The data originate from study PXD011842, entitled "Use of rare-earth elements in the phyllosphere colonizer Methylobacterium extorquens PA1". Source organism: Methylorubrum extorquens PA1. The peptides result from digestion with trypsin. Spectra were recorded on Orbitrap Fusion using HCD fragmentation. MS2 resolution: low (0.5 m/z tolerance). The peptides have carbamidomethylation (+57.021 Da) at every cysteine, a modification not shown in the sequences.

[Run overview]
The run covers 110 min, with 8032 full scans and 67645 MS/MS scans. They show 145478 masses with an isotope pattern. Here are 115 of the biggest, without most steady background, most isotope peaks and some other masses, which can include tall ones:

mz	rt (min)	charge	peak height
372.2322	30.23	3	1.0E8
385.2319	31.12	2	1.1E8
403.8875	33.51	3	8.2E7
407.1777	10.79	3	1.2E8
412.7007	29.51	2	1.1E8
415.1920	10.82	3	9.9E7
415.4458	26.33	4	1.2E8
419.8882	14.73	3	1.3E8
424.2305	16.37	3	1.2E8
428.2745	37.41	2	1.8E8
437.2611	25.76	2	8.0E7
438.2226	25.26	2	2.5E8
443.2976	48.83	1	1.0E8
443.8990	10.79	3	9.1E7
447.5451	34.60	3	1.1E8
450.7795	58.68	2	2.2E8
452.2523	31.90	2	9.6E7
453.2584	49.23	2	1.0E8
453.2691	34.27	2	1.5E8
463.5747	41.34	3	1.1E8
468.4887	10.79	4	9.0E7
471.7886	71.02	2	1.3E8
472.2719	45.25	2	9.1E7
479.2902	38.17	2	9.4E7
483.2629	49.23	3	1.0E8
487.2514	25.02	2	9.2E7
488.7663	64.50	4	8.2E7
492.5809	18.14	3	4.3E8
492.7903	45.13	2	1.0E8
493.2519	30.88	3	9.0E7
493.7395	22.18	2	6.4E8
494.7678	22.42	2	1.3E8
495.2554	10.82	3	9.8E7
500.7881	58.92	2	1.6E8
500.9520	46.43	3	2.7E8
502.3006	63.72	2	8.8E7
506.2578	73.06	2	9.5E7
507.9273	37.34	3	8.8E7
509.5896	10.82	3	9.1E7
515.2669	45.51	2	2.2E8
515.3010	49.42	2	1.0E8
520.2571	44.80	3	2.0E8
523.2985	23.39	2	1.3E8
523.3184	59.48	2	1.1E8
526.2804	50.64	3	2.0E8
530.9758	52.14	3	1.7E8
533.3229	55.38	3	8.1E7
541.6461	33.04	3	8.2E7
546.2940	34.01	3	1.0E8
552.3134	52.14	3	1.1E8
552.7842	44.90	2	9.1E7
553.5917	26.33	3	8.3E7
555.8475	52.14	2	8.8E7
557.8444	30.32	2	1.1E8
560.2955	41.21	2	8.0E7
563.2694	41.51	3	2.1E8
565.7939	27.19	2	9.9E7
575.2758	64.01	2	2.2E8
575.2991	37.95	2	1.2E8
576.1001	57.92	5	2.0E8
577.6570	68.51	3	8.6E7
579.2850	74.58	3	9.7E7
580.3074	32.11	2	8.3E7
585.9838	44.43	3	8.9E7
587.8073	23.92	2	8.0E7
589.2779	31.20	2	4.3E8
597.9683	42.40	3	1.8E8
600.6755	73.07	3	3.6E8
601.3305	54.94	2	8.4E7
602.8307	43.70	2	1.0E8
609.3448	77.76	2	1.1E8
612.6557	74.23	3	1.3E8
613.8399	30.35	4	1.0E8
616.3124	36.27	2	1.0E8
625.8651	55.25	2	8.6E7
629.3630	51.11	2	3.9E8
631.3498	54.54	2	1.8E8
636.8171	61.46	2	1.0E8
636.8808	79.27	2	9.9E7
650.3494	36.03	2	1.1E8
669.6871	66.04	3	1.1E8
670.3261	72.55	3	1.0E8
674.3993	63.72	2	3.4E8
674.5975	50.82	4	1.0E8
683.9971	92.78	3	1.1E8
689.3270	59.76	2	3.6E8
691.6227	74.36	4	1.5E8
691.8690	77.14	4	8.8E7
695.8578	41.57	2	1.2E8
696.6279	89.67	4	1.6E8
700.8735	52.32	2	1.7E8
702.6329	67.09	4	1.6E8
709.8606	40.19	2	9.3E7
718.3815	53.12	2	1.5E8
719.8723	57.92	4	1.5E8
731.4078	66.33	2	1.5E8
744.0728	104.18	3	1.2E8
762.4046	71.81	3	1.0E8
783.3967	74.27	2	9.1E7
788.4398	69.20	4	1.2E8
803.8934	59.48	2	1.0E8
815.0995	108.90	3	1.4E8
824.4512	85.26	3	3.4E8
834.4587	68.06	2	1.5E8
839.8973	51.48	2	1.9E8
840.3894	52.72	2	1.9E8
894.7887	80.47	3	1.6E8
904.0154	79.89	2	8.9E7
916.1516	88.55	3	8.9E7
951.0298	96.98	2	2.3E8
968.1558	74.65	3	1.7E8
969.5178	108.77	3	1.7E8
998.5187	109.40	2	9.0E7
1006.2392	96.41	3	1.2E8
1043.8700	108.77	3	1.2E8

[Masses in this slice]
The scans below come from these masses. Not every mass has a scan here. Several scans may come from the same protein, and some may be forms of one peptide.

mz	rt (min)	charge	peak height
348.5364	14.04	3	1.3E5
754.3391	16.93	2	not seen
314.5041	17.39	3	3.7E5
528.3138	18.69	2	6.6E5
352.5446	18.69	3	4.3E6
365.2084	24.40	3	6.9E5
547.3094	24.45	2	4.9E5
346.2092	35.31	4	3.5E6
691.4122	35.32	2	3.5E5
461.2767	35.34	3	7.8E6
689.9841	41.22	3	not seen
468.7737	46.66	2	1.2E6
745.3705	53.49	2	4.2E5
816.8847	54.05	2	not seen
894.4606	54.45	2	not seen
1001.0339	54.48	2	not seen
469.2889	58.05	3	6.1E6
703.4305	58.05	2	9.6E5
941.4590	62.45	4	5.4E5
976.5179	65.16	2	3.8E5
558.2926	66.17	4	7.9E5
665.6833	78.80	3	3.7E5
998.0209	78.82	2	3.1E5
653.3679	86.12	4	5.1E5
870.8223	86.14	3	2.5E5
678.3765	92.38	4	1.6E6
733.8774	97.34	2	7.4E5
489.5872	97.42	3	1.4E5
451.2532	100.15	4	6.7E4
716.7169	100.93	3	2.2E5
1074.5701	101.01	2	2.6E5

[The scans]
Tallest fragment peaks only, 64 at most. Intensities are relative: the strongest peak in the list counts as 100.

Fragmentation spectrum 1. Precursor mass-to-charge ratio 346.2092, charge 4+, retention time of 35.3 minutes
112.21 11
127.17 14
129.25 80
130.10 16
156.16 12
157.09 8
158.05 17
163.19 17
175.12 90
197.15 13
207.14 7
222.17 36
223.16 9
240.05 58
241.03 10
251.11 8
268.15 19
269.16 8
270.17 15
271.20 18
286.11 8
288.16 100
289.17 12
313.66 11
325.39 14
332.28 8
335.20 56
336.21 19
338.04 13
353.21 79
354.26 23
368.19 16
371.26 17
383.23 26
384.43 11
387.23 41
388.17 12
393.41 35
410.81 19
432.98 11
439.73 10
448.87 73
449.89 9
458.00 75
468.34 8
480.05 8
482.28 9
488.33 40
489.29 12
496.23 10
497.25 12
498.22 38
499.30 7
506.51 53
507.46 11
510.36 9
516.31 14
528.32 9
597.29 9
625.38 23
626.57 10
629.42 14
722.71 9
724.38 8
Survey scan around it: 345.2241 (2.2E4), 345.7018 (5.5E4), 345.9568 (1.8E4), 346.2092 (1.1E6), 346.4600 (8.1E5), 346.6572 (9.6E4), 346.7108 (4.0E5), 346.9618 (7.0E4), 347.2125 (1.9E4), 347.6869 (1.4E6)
Leading candidate: EKLPERIEVIR
P(correct): 99%
Other contenders: -
From: Pyruvate kinase (pyk, A0A1S1P7P5, Methylorubrum extorquens)
Ions assigned: 158.05 = y1-17, 175.12 = y1, 270.17 = y2-18, 271.20 = y2-17, 288.16 = y2, 353.21 = b3-18, 354.26 = b3-18 iso1, 371.26 = b3, 387.23 = y3, 388.17 = y3 iso1, 393.41 = y6(2+), 458.00 = y7(2+), 468.34 = b4, 498.22 = b8(2+), 506.51 = y8(2+), 516.31 = y4, 597.29 = b5, 629.42 = y5

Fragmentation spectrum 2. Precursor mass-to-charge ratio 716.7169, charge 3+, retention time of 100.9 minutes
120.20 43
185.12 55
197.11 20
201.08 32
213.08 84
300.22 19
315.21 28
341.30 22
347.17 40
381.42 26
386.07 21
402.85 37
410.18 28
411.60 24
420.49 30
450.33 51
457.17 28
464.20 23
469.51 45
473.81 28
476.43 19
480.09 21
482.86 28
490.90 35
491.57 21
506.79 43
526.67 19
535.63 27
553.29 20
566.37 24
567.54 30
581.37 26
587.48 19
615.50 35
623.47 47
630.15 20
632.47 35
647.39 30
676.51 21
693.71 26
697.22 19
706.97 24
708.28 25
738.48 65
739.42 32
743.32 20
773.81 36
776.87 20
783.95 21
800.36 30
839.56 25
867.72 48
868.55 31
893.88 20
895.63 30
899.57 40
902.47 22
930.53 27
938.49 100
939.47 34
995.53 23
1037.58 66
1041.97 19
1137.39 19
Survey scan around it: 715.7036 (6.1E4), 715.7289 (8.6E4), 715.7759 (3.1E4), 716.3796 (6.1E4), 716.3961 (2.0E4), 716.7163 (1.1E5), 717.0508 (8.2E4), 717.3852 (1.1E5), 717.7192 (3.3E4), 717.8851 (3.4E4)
Leading candidate: IVFSGQPVALVVAEDFETAR
P(correct): 99%
Other contenders: -
From: Xanthine dehydrogenase family protein molybdopterin-binding subunit (KEC54_04175, A0AAX3WJ25, Methylorubrum extorquens)
Ions assigned: 120.20 = imm. F, 185.12 = a2, 213.08 = b2, 347.17 = y3, 476.43 = y4, 506.79 = b10(2+), 623.47 = y5, 632.47 = b6, 697.22 = b14-18(2+), 738.48 = y6, 739.42 = y6 iso1, 867.72 = y7, 868.55 = y7 iso1, 899.57 = b9, 938.49 = y8, 939.47 = y8 iso1, 1037.58 = y9

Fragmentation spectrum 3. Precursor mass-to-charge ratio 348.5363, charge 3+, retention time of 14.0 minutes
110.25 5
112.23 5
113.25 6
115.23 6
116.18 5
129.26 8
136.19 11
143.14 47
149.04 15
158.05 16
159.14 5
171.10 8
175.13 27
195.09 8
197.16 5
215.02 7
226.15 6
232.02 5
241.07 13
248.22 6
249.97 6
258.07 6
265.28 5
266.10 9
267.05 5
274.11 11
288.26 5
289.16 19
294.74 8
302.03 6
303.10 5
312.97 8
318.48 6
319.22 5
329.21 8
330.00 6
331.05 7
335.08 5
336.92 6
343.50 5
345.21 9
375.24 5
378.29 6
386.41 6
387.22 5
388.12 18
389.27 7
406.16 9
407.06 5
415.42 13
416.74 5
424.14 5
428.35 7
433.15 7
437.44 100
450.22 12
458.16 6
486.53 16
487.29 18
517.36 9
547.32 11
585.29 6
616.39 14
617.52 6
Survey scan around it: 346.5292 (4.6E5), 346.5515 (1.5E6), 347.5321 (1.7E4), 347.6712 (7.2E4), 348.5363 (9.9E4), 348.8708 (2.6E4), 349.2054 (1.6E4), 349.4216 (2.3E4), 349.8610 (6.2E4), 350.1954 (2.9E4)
Leading candidate: AVTRVEVGGR
P(correct): 99%
Other contenders: -
From: Pyruvate kinase (pyk, A0A1S1P7P5, Methylorubrum extorquens)
Ions assigned: 143.14 = a2, 158.05 = y1-17, 171.10 = b2, 175.13 = y1, 289.16 = y3, 388.12 = y4, 437.44 = y8(2+), 517.36 = y5, 616.39 = y6, 617.52 = y6 iso1

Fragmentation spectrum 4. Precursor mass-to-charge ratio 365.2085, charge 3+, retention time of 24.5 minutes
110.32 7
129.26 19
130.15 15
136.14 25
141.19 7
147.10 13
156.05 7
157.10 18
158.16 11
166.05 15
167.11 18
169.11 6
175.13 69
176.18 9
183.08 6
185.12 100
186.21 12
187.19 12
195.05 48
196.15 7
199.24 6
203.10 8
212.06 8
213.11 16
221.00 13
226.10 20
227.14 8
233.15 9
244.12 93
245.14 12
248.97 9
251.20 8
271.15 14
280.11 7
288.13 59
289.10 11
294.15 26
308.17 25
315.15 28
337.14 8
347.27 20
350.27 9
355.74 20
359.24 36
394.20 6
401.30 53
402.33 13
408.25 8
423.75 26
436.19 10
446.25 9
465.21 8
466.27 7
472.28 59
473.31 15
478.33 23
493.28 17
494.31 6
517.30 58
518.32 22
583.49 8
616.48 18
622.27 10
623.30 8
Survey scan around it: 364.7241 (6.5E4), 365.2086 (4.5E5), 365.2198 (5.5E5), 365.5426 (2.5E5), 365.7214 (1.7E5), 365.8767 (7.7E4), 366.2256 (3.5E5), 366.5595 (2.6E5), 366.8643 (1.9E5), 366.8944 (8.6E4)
Leading candidate: GHVAAGEALIR
P(correct): 99%
Other contenders: -
From: TIGR01459 family HAD-type hydrolase (KEC54_08670, A0AAX3WJP2, Methylorubrum extorquens)
Ions assigned: 157.10 = y1-18, 167.11 = a2, 175.13 = y1, 183.08 = b4(2+), 195.05 = b2, 271.15 = y2-17, 288.13 = y2, 294.15 = b3, 347.27 = b8(2+) or b4-18, 359.24 = precursor-18(3+), 401.30 = y3, 402.33 = y3 iso1, 436.19 = b5, 472.28 = y4, 473.31 = y4 iso1, 493.28 = b6, 494.31 = b6 iso1, 622.27 = b7

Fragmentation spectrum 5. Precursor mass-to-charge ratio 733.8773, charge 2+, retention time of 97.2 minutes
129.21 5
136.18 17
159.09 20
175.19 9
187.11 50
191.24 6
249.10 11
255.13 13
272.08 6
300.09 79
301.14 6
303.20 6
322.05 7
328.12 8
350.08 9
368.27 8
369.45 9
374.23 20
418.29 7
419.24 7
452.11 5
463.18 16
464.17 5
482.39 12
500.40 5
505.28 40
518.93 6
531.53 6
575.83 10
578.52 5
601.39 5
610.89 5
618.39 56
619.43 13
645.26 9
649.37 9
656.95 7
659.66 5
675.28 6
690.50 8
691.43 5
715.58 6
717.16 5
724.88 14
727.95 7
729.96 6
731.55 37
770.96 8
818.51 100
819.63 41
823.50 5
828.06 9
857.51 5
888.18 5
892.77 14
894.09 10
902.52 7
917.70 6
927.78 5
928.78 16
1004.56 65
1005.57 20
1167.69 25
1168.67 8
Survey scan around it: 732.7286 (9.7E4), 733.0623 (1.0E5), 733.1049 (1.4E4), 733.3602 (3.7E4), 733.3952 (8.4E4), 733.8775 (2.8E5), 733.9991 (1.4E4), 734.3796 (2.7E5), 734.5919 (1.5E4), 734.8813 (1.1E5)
Leading candidate: DALYWSILMAQR
P(correct): 99%
Other contenders: -
From: Pyruvate kinase (pyk, A0A1S1P7P5, Methylorubrum extorquens)
Ions assigned: 136.18 = imm. Y, 175.19 = y1, 187.11 = b2, 300.09 = b3, 303.20 = y2, 374.23 = y3, 463.18 = b4, 464.17 = b4 iso1, 505.28 = y4, 601.39 = y5-17, 618.39 = y5, 619.43 = y5 iso1, 649.37 = b5, 724.88 = precursor-18(2+), 731.55 = y6, 818.51 = y7, 819.63 = y7 iso1, 1004.56 = y8, 1005.57 = y8 iso1, 1167.69 = y9, 1168.67 = y9 iso1

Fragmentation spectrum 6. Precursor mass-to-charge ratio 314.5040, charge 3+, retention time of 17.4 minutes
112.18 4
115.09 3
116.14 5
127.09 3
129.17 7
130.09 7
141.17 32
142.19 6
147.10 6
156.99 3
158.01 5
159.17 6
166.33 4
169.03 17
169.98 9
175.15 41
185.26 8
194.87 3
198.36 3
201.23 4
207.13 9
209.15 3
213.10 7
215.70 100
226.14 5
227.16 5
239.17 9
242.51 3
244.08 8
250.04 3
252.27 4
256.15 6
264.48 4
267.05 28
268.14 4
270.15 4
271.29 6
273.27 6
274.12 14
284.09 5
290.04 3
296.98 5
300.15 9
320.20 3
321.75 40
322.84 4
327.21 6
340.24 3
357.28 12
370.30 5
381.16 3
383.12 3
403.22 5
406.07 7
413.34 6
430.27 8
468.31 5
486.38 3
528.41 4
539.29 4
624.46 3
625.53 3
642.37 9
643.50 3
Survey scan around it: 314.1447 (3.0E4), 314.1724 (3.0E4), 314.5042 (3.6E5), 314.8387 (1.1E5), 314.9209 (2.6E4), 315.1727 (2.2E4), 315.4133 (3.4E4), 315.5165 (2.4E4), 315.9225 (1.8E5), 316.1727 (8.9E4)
Leading candidate: MPAPDVRR
P(correct): 99%
Other contenders: -
From: TIGR01459 family HAD-type hydrolase (KEC54_08670, A0AAX3WJP2, Methylorubrum extorquens)
Ions assigned: 175.15 = y1, 215.70 = y3(2+), 300.15 = b3, 321.75 = y5(2+), 357.28 = y6(2+), 430.27 = y3, 642.37 = y5, 643.50 = y5 iso1

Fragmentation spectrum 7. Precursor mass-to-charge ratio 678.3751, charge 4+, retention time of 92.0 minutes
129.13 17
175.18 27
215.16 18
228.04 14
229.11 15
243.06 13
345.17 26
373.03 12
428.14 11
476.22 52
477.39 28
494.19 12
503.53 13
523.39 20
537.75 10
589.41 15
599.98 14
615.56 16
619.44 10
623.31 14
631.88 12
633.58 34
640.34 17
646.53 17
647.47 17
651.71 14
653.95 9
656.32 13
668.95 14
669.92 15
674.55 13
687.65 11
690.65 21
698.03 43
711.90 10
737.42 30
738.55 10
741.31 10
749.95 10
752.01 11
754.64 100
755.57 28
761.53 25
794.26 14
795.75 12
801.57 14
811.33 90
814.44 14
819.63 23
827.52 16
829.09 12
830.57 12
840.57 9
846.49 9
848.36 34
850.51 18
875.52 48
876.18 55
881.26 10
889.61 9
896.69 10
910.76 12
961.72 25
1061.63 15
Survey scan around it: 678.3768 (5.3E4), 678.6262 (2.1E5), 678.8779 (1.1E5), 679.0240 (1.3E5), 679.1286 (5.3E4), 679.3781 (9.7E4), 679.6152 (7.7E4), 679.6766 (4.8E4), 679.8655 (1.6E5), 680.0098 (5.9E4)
Leading candidate: IEKPQALTRLDEIIEISDGIMVAR
P(correct): 99%
Other contenders: -
From: Pyruvate kinase (pyk, A0A1S1P7P5, Methylorubrum extorquens)
Ions assigned: 175.18 = y1, 215.16 = a2, 243.06 = b2, 345.17 = y3, 476.22 = y4, 589.41 = y5, 633.58 = b11(2+), 646.53 = y6, 698.03 = b12(2+), 754.64 = b13(2+), 761.53 = y7, 811.33 = b14(2+), 830.57 = y8-18, 848.36 = y8, 875.52 = b15(2+), 961.72 = y9, 1061.63 = b19(2+)

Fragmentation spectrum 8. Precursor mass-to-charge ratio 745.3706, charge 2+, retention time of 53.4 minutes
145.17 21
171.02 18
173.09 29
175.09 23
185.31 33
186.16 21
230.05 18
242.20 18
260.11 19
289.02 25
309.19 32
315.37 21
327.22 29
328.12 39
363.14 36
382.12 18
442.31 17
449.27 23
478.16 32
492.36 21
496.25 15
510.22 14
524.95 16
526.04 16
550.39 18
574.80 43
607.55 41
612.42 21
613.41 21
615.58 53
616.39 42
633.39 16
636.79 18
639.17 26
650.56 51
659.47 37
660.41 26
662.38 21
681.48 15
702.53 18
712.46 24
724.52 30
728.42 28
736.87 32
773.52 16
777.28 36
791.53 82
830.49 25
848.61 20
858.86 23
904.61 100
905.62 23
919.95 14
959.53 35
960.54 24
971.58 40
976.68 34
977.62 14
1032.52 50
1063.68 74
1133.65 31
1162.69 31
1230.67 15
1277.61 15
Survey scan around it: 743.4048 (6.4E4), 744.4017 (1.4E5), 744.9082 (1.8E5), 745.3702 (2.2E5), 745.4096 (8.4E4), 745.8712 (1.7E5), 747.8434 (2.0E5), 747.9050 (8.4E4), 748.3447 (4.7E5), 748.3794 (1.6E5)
Leading candidate: TASPTQIEAIDMGR
P(correct): 99%
Other contenders: -
From: UPF0262 protein BK022_14910 (BK022_14910, A0A1S1P2X8, Methylorubrum extorquens)
Ions assigned: 145.17 = a2, 173.09 = b2, 175.09 = y1, 242.20 = b3-18, 260.11 = b3, 363.14 = y3, 478.16 = y4, 659.47 = y12(2+), 662.38 = y6, 681.48 = b7-18, 791.53 = y7, 904.61 = y8, 905.62 = y8 iso1, 1032.52 = y9, 1133.65 = y10, 1230.67 = y11

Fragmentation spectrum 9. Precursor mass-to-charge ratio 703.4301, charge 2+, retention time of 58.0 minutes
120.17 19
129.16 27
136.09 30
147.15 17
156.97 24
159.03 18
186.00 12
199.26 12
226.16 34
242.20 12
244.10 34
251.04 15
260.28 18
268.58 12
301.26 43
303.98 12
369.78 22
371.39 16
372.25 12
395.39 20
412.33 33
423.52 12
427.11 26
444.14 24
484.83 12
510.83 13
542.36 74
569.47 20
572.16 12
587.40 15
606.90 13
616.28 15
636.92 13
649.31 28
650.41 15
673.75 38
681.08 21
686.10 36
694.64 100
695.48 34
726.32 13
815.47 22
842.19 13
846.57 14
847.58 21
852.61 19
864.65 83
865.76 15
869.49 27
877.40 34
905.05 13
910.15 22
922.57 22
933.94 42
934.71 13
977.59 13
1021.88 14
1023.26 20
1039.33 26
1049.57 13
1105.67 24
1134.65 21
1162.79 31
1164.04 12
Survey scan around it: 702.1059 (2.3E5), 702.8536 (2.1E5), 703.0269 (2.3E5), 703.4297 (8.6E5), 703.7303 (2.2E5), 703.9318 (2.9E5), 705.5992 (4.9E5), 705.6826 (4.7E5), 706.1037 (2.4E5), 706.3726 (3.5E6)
Leading candidate: RPIGILVDLQGPK
P(correct): 99%
Other contenders: -
From: Pyruvate kinase (pyk, A0A1S1P7P5, Methylorubrum extorquens)
Ions assigned: 129.16 = a1 or y1-18, 147.15 = y1, 226.16 = a2, 244.10 = y2, 301.26 = y3, 542.36 = y5, 694.64 = precursor-18(2+), 846.57 = b8-18, 847.58 = b8-17, 864.65 = b8, 865.76 = b8 iso1, 869.49 = y8, 977.59 = b9, 1105.67 = b10, 1134.65 = y11-18 or a11, 1162.79 = b11

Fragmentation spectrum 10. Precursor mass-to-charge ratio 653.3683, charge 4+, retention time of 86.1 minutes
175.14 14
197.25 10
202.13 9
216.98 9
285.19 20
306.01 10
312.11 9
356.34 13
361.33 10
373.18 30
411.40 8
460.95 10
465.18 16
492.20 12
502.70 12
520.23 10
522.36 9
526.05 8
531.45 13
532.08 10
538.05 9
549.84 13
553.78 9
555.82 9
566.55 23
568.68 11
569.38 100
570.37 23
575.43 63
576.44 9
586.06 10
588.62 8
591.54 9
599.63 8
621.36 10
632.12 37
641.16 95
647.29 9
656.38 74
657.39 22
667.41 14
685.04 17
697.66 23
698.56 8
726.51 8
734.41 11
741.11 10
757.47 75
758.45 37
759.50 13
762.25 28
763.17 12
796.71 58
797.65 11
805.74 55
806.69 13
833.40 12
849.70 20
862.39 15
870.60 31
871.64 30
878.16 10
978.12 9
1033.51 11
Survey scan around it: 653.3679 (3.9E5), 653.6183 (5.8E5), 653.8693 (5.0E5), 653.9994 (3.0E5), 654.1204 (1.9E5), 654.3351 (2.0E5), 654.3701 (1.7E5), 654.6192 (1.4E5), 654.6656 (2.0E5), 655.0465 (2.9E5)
Leading candidate: RLGKPVVVATQMLESMITSPVPTR
P(correct): 99%
Other contenders: -
From: Pyruvate kinase (pyk, A0A1S1P7P5, Methylorubrum extorquens)
Ions assigned: 175.14 = y1, 373.18 = y3, 460.95 = b9(2+), 569.38 = y5, 570.37 = y5 iso1, 575.43 = b11(2+), 632.12 = b12-18(2+), 641.16 = b12(2+), 656.38 = y6, 657.39 = y6 iso1, 697.66 = b13(2+), 757.47 = y7, 758.45 = y7 iso1, 762.25 = b14(2+) or y21(3+), 796.71 = b15-18(2+), 805.74 = b15(2+), 849.70 = b8, 870.60 = y8, 978.12 = b18(2+)

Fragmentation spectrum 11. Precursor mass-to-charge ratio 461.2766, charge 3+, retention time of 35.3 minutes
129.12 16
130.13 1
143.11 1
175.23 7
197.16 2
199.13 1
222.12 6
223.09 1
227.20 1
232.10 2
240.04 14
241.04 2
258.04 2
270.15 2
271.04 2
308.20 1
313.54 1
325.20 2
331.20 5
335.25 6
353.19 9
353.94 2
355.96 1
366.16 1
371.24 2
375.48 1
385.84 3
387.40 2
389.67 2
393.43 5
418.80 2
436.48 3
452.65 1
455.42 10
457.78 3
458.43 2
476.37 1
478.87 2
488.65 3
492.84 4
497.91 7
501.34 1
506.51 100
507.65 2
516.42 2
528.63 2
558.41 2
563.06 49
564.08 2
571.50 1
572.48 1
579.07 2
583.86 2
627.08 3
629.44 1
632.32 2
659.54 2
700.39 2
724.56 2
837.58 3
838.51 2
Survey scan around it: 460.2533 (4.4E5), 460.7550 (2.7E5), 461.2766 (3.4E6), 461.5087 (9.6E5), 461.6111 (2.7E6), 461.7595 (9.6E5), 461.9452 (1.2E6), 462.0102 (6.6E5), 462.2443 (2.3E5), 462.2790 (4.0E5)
Same neutral mass as scan 1, at another charge and at about the same time. Recurring here: that scan's b3, y1, y4, y6(2+), y7(2+) and y8(2+).
Leading candidate: EKLPERIEVIR
P(correct): 99%
Other contenders: -
From: Pyruvate kinase (pyk, A0A1S1P7P5, Methylorubrum extorquens)
Ions assigned: 175.23 = y1, 240.04 = b2-18, 353.19 = b3-18, 371.24 = b3, 393.43 = y6(2+), 455.42 = precursor-18(3+), 457.78 = y7(2+), 506.51 = y8(2+), 516.42 = y4, 563.06 = y9(2+), 627.08 = y10(2+)

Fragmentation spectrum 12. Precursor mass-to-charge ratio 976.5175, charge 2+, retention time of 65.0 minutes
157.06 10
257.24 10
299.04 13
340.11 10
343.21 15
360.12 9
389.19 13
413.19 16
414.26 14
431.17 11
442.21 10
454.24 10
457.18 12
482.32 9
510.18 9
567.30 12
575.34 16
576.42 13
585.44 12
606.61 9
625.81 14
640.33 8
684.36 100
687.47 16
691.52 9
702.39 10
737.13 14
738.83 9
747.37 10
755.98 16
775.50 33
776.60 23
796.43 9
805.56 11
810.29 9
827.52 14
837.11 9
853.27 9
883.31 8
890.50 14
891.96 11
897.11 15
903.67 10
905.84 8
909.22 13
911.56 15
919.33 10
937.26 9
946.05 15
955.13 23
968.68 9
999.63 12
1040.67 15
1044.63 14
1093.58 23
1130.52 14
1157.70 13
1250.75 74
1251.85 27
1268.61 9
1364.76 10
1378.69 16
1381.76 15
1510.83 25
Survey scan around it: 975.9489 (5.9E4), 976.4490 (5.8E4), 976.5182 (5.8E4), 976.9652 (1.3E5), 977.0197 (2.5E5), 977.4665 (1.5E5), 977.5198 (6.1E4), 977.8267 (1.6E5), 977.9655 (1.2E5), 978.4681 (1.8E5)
Leading candidate: GDLGVEMPLEQVPGVQKR
P(correct): 99%
Other contenders: -
From: Pyruvate kinase (pyk, A0A1S1P7P5, Methylorubrum extorquens)
Ions assigned: 157.06 = y1-18, 343.21 = b4, 431.17 = y3, 442.21 = b5, 684.36 = y6 or b7-18, 691.52 = y12(2+), 702.39 = b7, 755.98 = y13(2+), 805.56 = y14(2+), 890.50 = y16(2+), 911.56 = y8, 1040.67 = y9, 1250.75 = y11, 1251.85 = y11 iso1, 1268.61 = b12, 1364.76 = y12-17, 1381.76 = y12, 1510.83 = y13

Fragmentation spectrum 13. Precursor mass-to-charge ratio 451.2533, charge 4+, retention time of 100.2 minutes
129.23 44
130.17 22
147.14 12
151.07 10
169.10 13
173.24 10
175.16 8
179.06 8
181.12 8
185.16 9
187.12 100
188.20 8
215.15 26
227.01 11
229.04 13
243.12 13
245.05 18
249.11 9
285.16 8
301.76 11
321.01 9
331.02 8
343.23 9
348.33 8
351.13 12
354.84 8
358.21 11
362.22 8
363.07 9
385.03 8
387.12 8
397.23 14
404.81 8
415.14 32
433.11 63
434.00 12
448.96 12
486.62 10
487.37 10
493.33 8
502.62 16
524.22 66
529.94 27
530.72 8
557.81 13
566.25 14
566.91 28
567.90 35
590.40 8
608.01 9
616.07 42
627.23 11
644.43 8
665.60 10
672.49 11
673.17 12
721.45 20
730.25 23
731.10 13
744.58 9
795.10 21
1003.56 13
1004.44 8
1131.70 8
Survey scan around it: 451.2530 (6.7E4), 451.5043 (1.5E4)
Leading candidate: TLEDLVKDMLRPMLK
P(correct): 99%
Other contenders: -
From: DUF2497 domain-containing protein (KEC54_26845, A0AAX3WGY9, Methylorubrum extorquens)
Ions assigned: 129.23 = y1-18, 147.14 = y1, 187.12 = a2, 215.15 = b2, 243.12 = y2-17, 448.96 = b8-18(2+) or y11(3+), 502.62 = y8(2+), 524.22 = y13-18(3+), 566.25 = y9(2+), 567.90 = y14(3+), 616.07 = y10(2+), 644.43 = y5, 672.49 = y11(2+), 730.25 = y12(2+), 1003.56 = y8, 1004.44 = y8 iso1, 1131.70 = y9

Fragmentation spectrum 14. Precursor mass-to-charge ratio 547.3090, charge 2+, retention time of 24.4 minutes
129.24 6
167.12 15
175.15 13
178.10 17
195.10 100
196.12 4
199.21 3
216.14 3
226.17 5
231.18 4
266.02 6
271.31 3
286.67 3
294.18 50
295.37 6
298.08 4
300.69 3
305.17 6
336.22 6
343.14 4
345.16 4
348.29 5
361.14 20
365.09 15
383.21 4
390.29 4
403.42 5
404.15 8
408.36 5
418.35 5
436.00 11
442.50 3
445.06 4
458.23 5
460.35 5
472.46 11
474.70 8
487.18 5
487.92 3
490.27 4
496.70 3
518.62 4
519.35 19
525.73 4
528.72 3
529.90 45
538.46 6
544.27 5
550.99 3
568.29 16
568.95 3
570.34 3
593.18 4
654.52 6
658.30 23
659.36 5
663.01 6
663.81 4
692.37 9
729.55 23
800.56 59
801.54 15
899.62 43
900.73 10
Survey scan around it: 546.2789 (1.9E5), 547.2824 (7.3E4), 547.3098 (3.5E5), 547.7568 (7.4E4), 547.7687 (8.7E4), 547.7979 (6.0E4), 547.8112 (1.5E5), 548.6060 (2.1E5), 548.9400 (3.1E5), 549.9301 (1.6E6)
The same neutral mass as scan 4, at another charge and at about the same time. The peaks in common include scan 4's b2, b3, y1 and y4.
Leading candidate: GHVAAGEALIR
P(correct): 99%
Other contenders: -
From: TIGR01459 family HAD-type hydrolase (KEC54_08670, A0AAX3WJP2, Methylorubrum extorquens)
Ions assigned: 167.12 = a2, 175.15 = y1, 178.10 = b2-17, 195.10 = b2, 294.18 = b3, 365.09 = b4, 383.21 = y3-18, 418.35 = b5-18, 472.46 = y4, 658.30 = y6, 659.36 = y6 iso1, 729.55 = y7, 800.56 = y8, 801.54 = y8 iso1, 899.62 = y9, 900.73 = y9 iso1

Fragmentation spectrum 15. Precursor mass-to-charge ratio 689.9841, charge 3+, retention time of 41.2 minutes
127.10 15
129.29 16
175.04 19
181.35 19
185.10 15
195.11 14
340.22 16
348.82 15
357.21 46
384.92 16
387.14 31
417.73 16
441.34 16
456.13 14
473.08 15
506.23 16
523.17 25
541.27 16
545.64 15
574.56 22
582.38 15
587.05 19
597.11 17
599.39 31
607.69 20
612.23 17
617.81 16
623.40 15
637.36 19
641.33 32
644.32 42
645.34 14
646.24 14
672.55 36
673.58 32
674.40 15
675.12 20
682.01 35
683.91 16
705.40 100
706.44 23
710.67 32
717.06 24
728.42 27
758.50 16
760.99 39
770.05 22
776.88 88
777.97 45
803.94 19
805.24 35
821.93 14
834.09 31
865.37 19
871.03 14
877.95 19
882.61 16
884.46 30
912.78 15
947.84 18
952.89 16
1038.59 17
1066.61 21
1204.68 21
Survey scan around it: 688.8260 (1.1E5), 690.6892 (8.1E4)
Leading candidate: AGN[Deamidated]GSAAEPDMLATHPATAER
P(correct): 95%
Other contenders: -
From: Peptidase M48 domain-containing protein (TK0001_2420, A0A2N9ANZ3, Methylorubrum extorquens)
Ions assigned: 175.04 = y1, 599.39 = y11(2+), 644.32 = y6, 645.34 = y6 iso1, 705.40 = y13(2+), 760.99 = y14-18(2+) or b16(2+), 770.05 = y14(2+), 805.24 = y15(2+), 865.37 = y8-17, 882.61 = y8, 884.46 = y17(2+), 912.78 = y18(2+), 947.84 = b20(2+), 1066.61 = y10

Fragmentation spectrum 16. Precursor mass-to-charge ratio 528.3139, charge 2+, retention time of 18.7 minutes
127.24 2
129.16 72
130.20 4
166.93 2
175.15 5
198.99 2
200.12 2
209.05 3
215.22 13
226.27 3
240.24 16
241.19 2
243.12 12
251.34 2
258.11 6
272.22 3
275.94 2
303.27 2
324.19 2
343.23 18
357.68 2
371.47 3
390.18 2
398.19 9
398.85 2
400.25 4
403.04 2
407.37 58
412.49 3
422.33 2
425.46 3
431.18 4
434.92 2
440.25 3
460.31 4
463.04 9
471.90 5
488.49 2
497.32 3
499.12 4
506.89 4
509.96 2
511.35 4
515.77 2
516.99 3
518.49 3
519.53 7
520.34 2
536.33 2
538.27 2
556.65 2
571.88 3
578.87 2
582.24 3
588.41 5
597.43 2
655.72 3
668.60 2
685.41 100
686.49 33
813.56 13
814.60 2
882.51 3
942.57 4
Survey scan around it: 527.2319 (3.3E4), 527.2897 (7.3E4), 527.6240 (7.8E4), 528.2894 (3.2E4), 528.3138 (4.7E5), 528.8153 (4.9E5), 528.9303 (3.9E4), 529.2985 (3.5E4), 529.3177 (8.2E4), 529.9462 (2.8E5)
Leading candidate: IEKPQALTR
P(correct): 99%
Other contenders: -
From: Pyruvate kinase (pyk, A0A1S1P7P5, Methylorubrum extorquens)
Ions assigned: 175.15 = y1, 215.22 = a2, 243.12 = b2, 258.11 = y2-18, 343.23 = a3, 398.19 = y7-18(2+), 407.37 = y7(2+), 460.31 = y4, 463.04 = y8-18(2+), 471.90 = y8(2+), 588.41 = y5, 685.41 = y6, 686.49 = y6 iso1, 813.56 = y7, 814.60 = y7 iso1, 942.57 = y8

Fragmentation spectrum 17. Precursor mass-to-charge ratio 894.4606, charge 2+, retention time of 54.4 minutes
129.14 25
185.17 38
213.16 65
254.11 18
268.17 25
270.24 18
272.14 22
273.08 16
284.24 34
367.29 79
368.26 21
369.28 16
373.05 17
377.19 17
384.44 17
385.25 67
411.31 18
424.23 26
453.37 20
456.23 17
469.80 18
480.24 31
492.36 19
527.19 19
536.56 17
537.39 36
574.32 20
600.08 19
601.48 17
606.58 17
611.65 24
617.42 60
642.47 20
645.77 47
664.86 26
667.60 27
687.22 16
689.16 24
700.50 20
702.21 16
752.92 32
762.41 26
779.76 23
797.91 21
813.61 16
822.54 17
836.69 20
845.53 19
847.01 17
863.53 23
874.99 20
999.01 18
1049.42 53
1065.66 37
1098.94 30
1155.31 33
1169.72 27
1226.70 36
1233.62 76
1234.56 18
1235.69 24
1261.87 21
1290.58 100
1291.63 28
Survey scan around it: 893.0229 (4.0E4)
Leading candidate: IVATLGPASDTPEM[Oxidation]IEK
P(correct): 99%
Other contenders: -
From: Pyruvate kinase (pyk, A0A1S1P7P5, Methylorubrum extorquens)
Ions assigned: 129.14 = y1-18, 185.17 = a2, 213.16 = b2, 284.24 = b3, 367.29 = b4-18, 368.26 = b4-18 iso1, 385.25 = b4, 480.24 = b5-18, 537.39 = b6-18, 617.42 = y11(2+), 645.77 = y12(2+), 752.92 = y14(2+), 762.41 = y6, 845.53 = y7-18, 863.53 = y7, 1065.66 = y9, 1233.62 = y11, 1234.56 = y11 iso1, 1290.58 = y12, 1291.63 = y12 iso1

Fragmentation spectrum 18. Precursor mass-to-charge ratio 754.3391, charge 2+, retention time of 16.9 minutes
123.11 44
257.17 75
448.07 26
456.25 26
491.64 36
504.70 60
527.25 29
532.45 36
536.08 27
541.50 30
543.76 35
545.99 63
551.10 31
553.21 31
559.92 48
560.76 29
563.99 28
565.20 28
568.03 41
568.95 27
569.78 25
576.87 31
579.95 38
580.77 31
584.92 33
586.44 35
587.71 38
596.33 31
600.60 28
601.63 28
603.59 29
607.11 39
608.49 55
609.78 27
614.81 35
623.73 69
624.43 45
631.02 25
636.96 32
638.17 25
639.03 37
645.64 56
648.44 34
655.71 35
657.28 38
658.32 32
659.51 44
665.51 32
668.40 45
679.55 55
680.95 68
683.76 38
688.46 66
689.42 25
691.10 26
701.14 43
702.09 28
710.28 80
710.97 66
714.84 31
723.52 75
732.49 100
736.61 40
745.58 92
Leading candidate: unassigned

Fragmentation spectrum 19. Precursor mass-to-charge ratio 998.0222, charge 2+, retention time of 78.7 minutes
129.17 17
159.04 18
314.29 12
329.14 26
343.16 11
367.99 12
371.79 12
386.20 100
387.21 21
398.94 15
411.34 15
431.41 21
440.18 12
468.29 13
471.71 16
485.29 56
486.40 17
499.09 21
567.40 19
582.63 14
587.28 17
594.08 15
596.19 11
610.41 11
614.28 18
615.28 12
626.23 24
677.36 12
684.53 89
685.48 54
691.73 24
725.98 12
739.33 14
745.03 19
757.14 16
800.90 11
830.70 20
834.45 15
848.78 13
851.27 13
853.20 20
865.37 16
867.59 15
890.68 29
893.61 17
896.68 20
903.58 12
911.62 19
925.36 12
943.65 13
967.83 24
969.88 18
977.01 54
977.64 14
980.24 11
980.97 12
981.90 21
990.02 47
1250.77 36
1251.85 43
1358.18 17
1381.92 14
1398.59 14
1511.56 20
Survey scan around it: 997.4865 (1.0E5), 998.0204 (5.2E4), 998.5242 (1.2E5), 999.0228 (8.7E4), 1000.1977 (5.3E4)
Compared with scan 12, the neutral mass is about 43.01 Da heavier. The peaks in common include that scan's y3, y8, y11, y12 and y16(2+). Moved by the same mass: scan 12's b4 to 386.20, b5 to 485.29.
Leading candidate: [Carbamyl]-GDLGVEMPLEQVPGVQKR
P(correct): 85%
Other contenders: none of these (15%)
From: Pyruvate kinase (pyk, A0A1S1P7P5, Methylorubrum extorquens)
Ions assigned: 329.14 = b3, 386.20 = b4, 387.21 = b4 iso1, 431.41 = y3, 485.29 = b5, 486.40 = b5 iso1, 587.28 = y5, 614.28 = b6, 684.53 = y6, 890.68 = y16(2+), 893.61 = y8-18, 911.62 = y8, 1250.77 = y11, 1381.92 = y12

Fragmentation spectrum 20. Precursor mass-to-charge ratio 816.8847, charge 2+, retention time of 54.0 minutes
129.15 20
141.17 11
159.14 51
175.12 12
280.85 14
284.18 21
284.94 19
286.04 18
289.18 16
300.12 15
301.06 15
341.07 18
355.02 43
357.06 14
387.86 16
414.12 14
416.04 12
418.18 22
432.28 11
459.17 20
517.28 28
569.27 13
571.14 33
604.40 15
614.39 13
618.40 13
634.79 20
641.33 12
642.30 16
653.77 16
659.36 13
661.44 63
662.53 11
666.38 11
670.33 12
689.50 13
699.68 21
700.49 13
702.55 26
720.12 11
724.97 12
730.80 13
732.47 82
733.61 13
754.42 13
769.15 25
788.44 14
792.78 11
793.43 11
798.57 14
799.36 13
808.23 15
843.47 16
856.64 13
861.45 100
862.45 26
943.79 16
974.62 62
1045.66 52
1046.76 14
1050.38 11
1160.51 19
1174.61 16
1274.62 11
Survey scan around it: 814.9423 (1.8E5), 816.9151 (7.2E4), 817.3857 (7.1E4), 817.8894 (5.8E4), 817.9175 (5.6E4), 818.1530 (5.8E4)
Leading candidate: ATWNDAIEAGSVENR
P(correct): 99%
Other contenders: -
From: Peptidase M48 domain-containing protein (TK0001_2420, A0A2N9ANZ3, Methylorubrum extorquens)
Ions assigned: 159.14 = imm. W, 175.12 = y1, 289.18 = y2, 341.07 = b3-18, 418.18 = y3, 517.28 = y4, 571.14 = b5-17, 604.40 = y5, 641.33 = b6-18, 642.30 = b6-17, 659.36 = b6, 661.44 = y6, 662.53 = y6 iso1, 732.47 = y7, 733.61 = y7 iso1, 754.42 = b7-18, 808.23 = precursor-18(2+), 843.47 = y8-18, 861.45 = y8, 862.45 = y8 iso1, 974.62 = y9, 1045.66 = y10, 1046.76 = y10 iso1, 1160.51 = y11, 1274.62 = y12

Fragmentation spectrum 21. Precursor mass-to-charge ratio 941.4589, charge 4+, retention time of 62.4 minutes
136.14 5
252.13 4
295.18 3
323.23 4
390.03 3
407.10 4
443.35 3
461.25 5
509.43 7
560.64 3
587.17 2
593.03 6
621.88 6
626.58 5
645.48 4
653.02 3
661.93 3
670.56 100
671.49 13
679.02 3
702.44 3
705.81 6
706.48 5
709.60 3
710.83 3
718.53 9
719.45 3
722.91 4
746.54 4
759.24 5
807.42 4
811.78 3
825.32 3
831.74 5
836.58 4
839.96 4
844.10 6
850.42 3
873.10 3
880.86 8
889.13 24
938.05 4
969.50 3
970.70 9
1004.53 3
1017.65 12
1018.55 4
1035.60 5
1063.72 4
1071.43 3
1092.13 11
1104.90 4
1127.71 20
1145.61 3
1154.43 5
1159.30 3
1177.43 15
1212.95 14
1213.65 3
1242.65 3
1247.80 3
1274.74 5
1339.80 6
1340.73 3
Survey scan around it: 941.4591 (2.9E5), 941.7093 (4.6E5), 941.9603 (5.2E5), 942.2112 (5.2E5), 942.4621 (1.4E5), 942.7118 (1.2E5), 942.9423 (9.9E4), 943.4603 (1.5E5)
Leading candidate: VITHENRPATSDNPEDYQDAVAPPGAPFQALATNR
P(correct): 99%
Other contenders: -
From: Xanthine dehydrogenase family protein molybdopterin-binding subunit (KEC54_04175, A0AAX3WJ25, Methylorubrum extorquens)
Ions assigned: 136.14 = imm. Y, 443.35 = y4-18, 461.25 = y4, 645.48 = y6, 670.56 = y13(2+), 718.53 = b13(2+), 850.42 = b7, 889.13 = b16(2+), 970.70 = b17(2+), 1017.65 = y9, 1092.13 = b19(2+), 1127.71 = b20(2+) or y11-18, 1145.61 = y11, 1177.43 = b21(2+), 1212.95 = b22(2+) or y23-18(2+), 1242.65 = y12, 1339.80 = y13, 1340.73 = y13 iso1

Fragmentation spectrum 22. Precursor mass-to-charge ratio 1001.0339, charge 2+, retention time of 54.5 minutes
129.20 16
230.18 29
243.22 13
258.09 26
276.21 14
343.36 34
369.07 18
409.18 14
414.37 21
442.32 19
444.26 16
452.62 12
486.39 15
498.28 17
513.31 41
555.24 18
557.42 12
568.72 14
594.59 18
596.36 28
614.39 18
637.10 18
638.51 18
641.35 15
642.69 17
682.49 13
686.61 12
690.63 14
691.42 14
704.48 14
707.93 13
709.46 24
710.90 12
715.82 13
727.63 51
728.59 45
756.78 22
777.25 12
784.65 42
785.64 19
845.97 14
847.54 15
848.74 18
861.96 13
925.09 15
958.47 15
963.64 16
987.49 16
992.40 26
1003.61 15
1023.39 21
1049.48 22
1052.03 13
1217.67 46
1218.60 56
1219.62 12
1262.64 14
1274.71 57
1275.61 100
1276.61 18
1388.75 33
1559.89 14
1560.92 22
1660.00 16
Leading candidate: TKIVATLGPASDTPEMIEK
P(correct): 99%
Other contenders: -
From: Pyruvate kinase (pyk, A0A1S1P7P5, Methylorubrum extorquens)
Ions assigned: 129.20 = y1-18, 230.18 = b2, 276.21 = y2, 343.36 = b3, 414.37 = a4, 442.32 = b4, 513.31 = b5, 596.36 = b6-18, 614.39 = b6, 709.46 = b7-18, 727.63 = b7, 784.65 = b8, 785.64 = b8 iso1, 847.54 = y7, 992.40 = precursor-18(2+), 1049.48 = y9, 1217.67 = y11, 1274.71 = y12, 1559.89 = y15

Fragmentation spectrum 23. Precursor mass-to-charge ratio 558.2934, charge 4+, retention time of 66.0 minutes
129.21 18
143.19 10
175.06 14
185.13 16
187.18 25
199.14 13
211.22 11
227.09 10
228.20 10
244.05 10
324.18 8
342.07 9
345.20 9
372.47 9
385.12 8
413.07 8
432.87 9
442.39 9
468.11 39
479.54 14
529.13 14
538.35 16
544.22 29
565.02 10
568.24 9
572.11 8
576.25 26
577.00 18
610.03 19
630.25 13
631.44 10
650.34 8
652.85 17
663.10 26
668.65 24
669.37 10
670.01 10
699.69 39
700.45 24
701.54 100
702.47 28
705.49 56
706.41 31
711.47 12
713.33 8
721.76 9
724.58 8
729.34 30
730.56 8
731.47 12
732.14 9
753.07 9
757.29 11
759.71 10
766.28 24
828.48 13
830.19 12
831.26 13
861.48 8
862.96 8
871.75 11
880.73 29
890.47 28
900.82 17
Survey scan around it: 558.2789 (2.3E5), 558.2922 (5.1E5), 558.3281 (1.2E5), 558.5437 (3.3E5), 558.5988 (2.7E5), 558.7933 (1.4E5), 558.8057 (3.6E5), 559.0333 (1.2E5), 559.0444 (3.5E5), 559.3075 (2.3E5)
Leading candidate: VQDKTQEPSMEEILASIRR
P(correct): 99%
Other contenders: -
From: DUF2497 domain-containing protein (KEC54_26845, A0AAX3WGY9, Methylorubrum extorquens)
Ions assigned: 175.06 = y1, 228.20 = b2, 468.11 = y12(3+), 479.54 = y8(2+), 544.22 = y9(2+) or a5, 572.11 = b5, 652.85 = y11(2+), 701.54 = y12(2+), 766.28 = y13(2+), 828.48 = y7, 830.19 = y14(2+), 880.73 = y15(2+)

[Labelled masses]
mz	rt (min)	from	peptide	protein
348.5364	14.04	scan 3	AVTRVEVGGR	pyk
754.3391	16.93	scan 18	not assigned	-
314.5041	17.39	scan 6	MPAPDVRR	TIGR01459 family HAD-type hydrolase (A0AAX3WJP2)
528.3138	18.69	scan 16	IEKPQALTR	pyk
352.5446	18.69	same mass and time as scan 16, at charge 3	IEKPQALTR	pyk
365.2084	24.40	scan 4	GHVAAGEALIR	TIGR01459 family HAD-type hydrolase (A0AAX3WJP2)
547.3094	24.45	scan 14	GHVAAGEALIR	TIGR01459 family HAD-type hydrolase (A0AAX3WJP2)
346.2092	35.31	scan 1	EKLPERIEVIR	pyk
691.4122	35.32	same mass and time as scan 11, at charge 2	EKLPERIEVIR	pyk
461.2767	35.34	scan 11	EKLPERIEVIR	pyk
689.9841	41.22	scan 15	AGN[Deamidated]GSAAEPDMLATHPATAER	Peptidase M48 domain-containing protein (A0A2N9ANZ3)
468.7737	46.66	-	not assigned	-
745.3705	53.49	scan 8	TASPTQIEAIDMGR	UPF0262 protein BK022_14910 (A0A1S1P2X8)
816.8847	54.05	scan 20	ATWNDAIEAGSVENR	Peptidase M48 domain-containing protein (A0A2N9ANZ3)
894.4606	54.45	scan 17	IVATLGPASDTPEM[Oxidation]IEK	pyk
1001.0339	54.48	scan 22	TKIVATLGPASDTPEMIEK	pyk
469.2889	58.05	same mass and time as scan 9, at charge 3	RPIGILVDLQGPK	pyk
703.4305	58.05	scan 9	RPIGILVDLQGPK	pyk
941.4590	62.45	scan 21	VITHENRPATSDNPEDYQDAVAPPGAPFQALATNR	Xanthine dehydrogenase family protein molybdopterin-binding subunit (A0AAX3WJ25)
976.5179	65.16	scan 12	GDLGVEMPLEQVPGVQKR	pyk
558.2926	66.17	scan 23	VQDKTQEPSMEEILASIRR	DUF2497 domain-containing protein (A0AAX3WGY9)
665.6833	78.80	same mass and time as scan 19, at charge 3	[Carbamyl]-GDLGVEMPLEQVPGVQKR	pyk
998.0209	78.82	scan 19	[Carbamyl]-GDLGVEMPLEQVPGVQKR	pyk
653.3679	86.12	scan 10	RLGKPVVVATQMLESMITSPVPTR	pyk
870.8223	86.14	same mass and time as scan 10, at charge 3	RLGKPVVVATQMLESMITSPVPTR	pyk
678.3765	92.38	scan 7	IEKPQALTRLDEIIEISDGIMVAR	pyk
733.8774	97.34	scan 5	DALYWSILMAQR	pyk
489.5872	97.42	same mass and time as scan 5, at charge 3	DALYWSILMAQR	pyk
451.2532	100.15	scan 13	TLEDLVKDMLRPMLK	DUF2497 domain-containing protein (A0AAX3WGY9)
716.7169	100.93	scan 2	IVFSGQPVALVVAEDFETAR	Xanthine dehydrogenase family protein molybdopterin-binding subunit (A0AAX3WJ25)
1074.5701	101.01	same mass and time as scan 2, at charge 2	IVFSGQPVALVVAEDFETAR	Xanthine dehydrogenase family protein molybdopterin-binding subunit (A0AAX3WJ25)

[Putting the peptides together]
- Scans 1, 3, 5, 7, 9, 10, 11, 12, 16, 17, 19 and 22: 10 peptides of Pyruvate kinase (pyk, A0A1S1P7P5, Methylorubrum extorquens). These scans cover residues 7-25, 44-54, 62-74, 143-152, 218-259, 266-289 and 335-346 of its 478 residues.
- Scans 2 and 21: 2 peptides of Xanthine dehydrogenase family protein molybdopterin-binding subunit (KEC54_04175, A0AAX3WJ25, Methylorubrum extorquens). These scans cover residues 75-129 of its 753 residues.
- Scans 4, 6 and 14: 2 peptides of TIGR01459 family HAD-type hydrolase (KEC54_08670, A0AAX3WJP2, Methylorubrum extorquens). These scans cover residues 36-46 and 222-229 of its 295 residues.
- Scans 13 and 23: 2 peptides of DUF2497 domain-containing protein (KEC54_26845, A0AAX3WGY9, Methylorubrum extorquens). These scans cover residues 8-26 and 158-172 of its 198 residues.
- Scans 15 and 20: 2 peptides of Peptidase M48 domain-containing protein (TK0001_2420, A0A2N9ANZ3, Methylorubrum extorquens). These scans cover residues 244-264 and 365-379 of its 500 residues.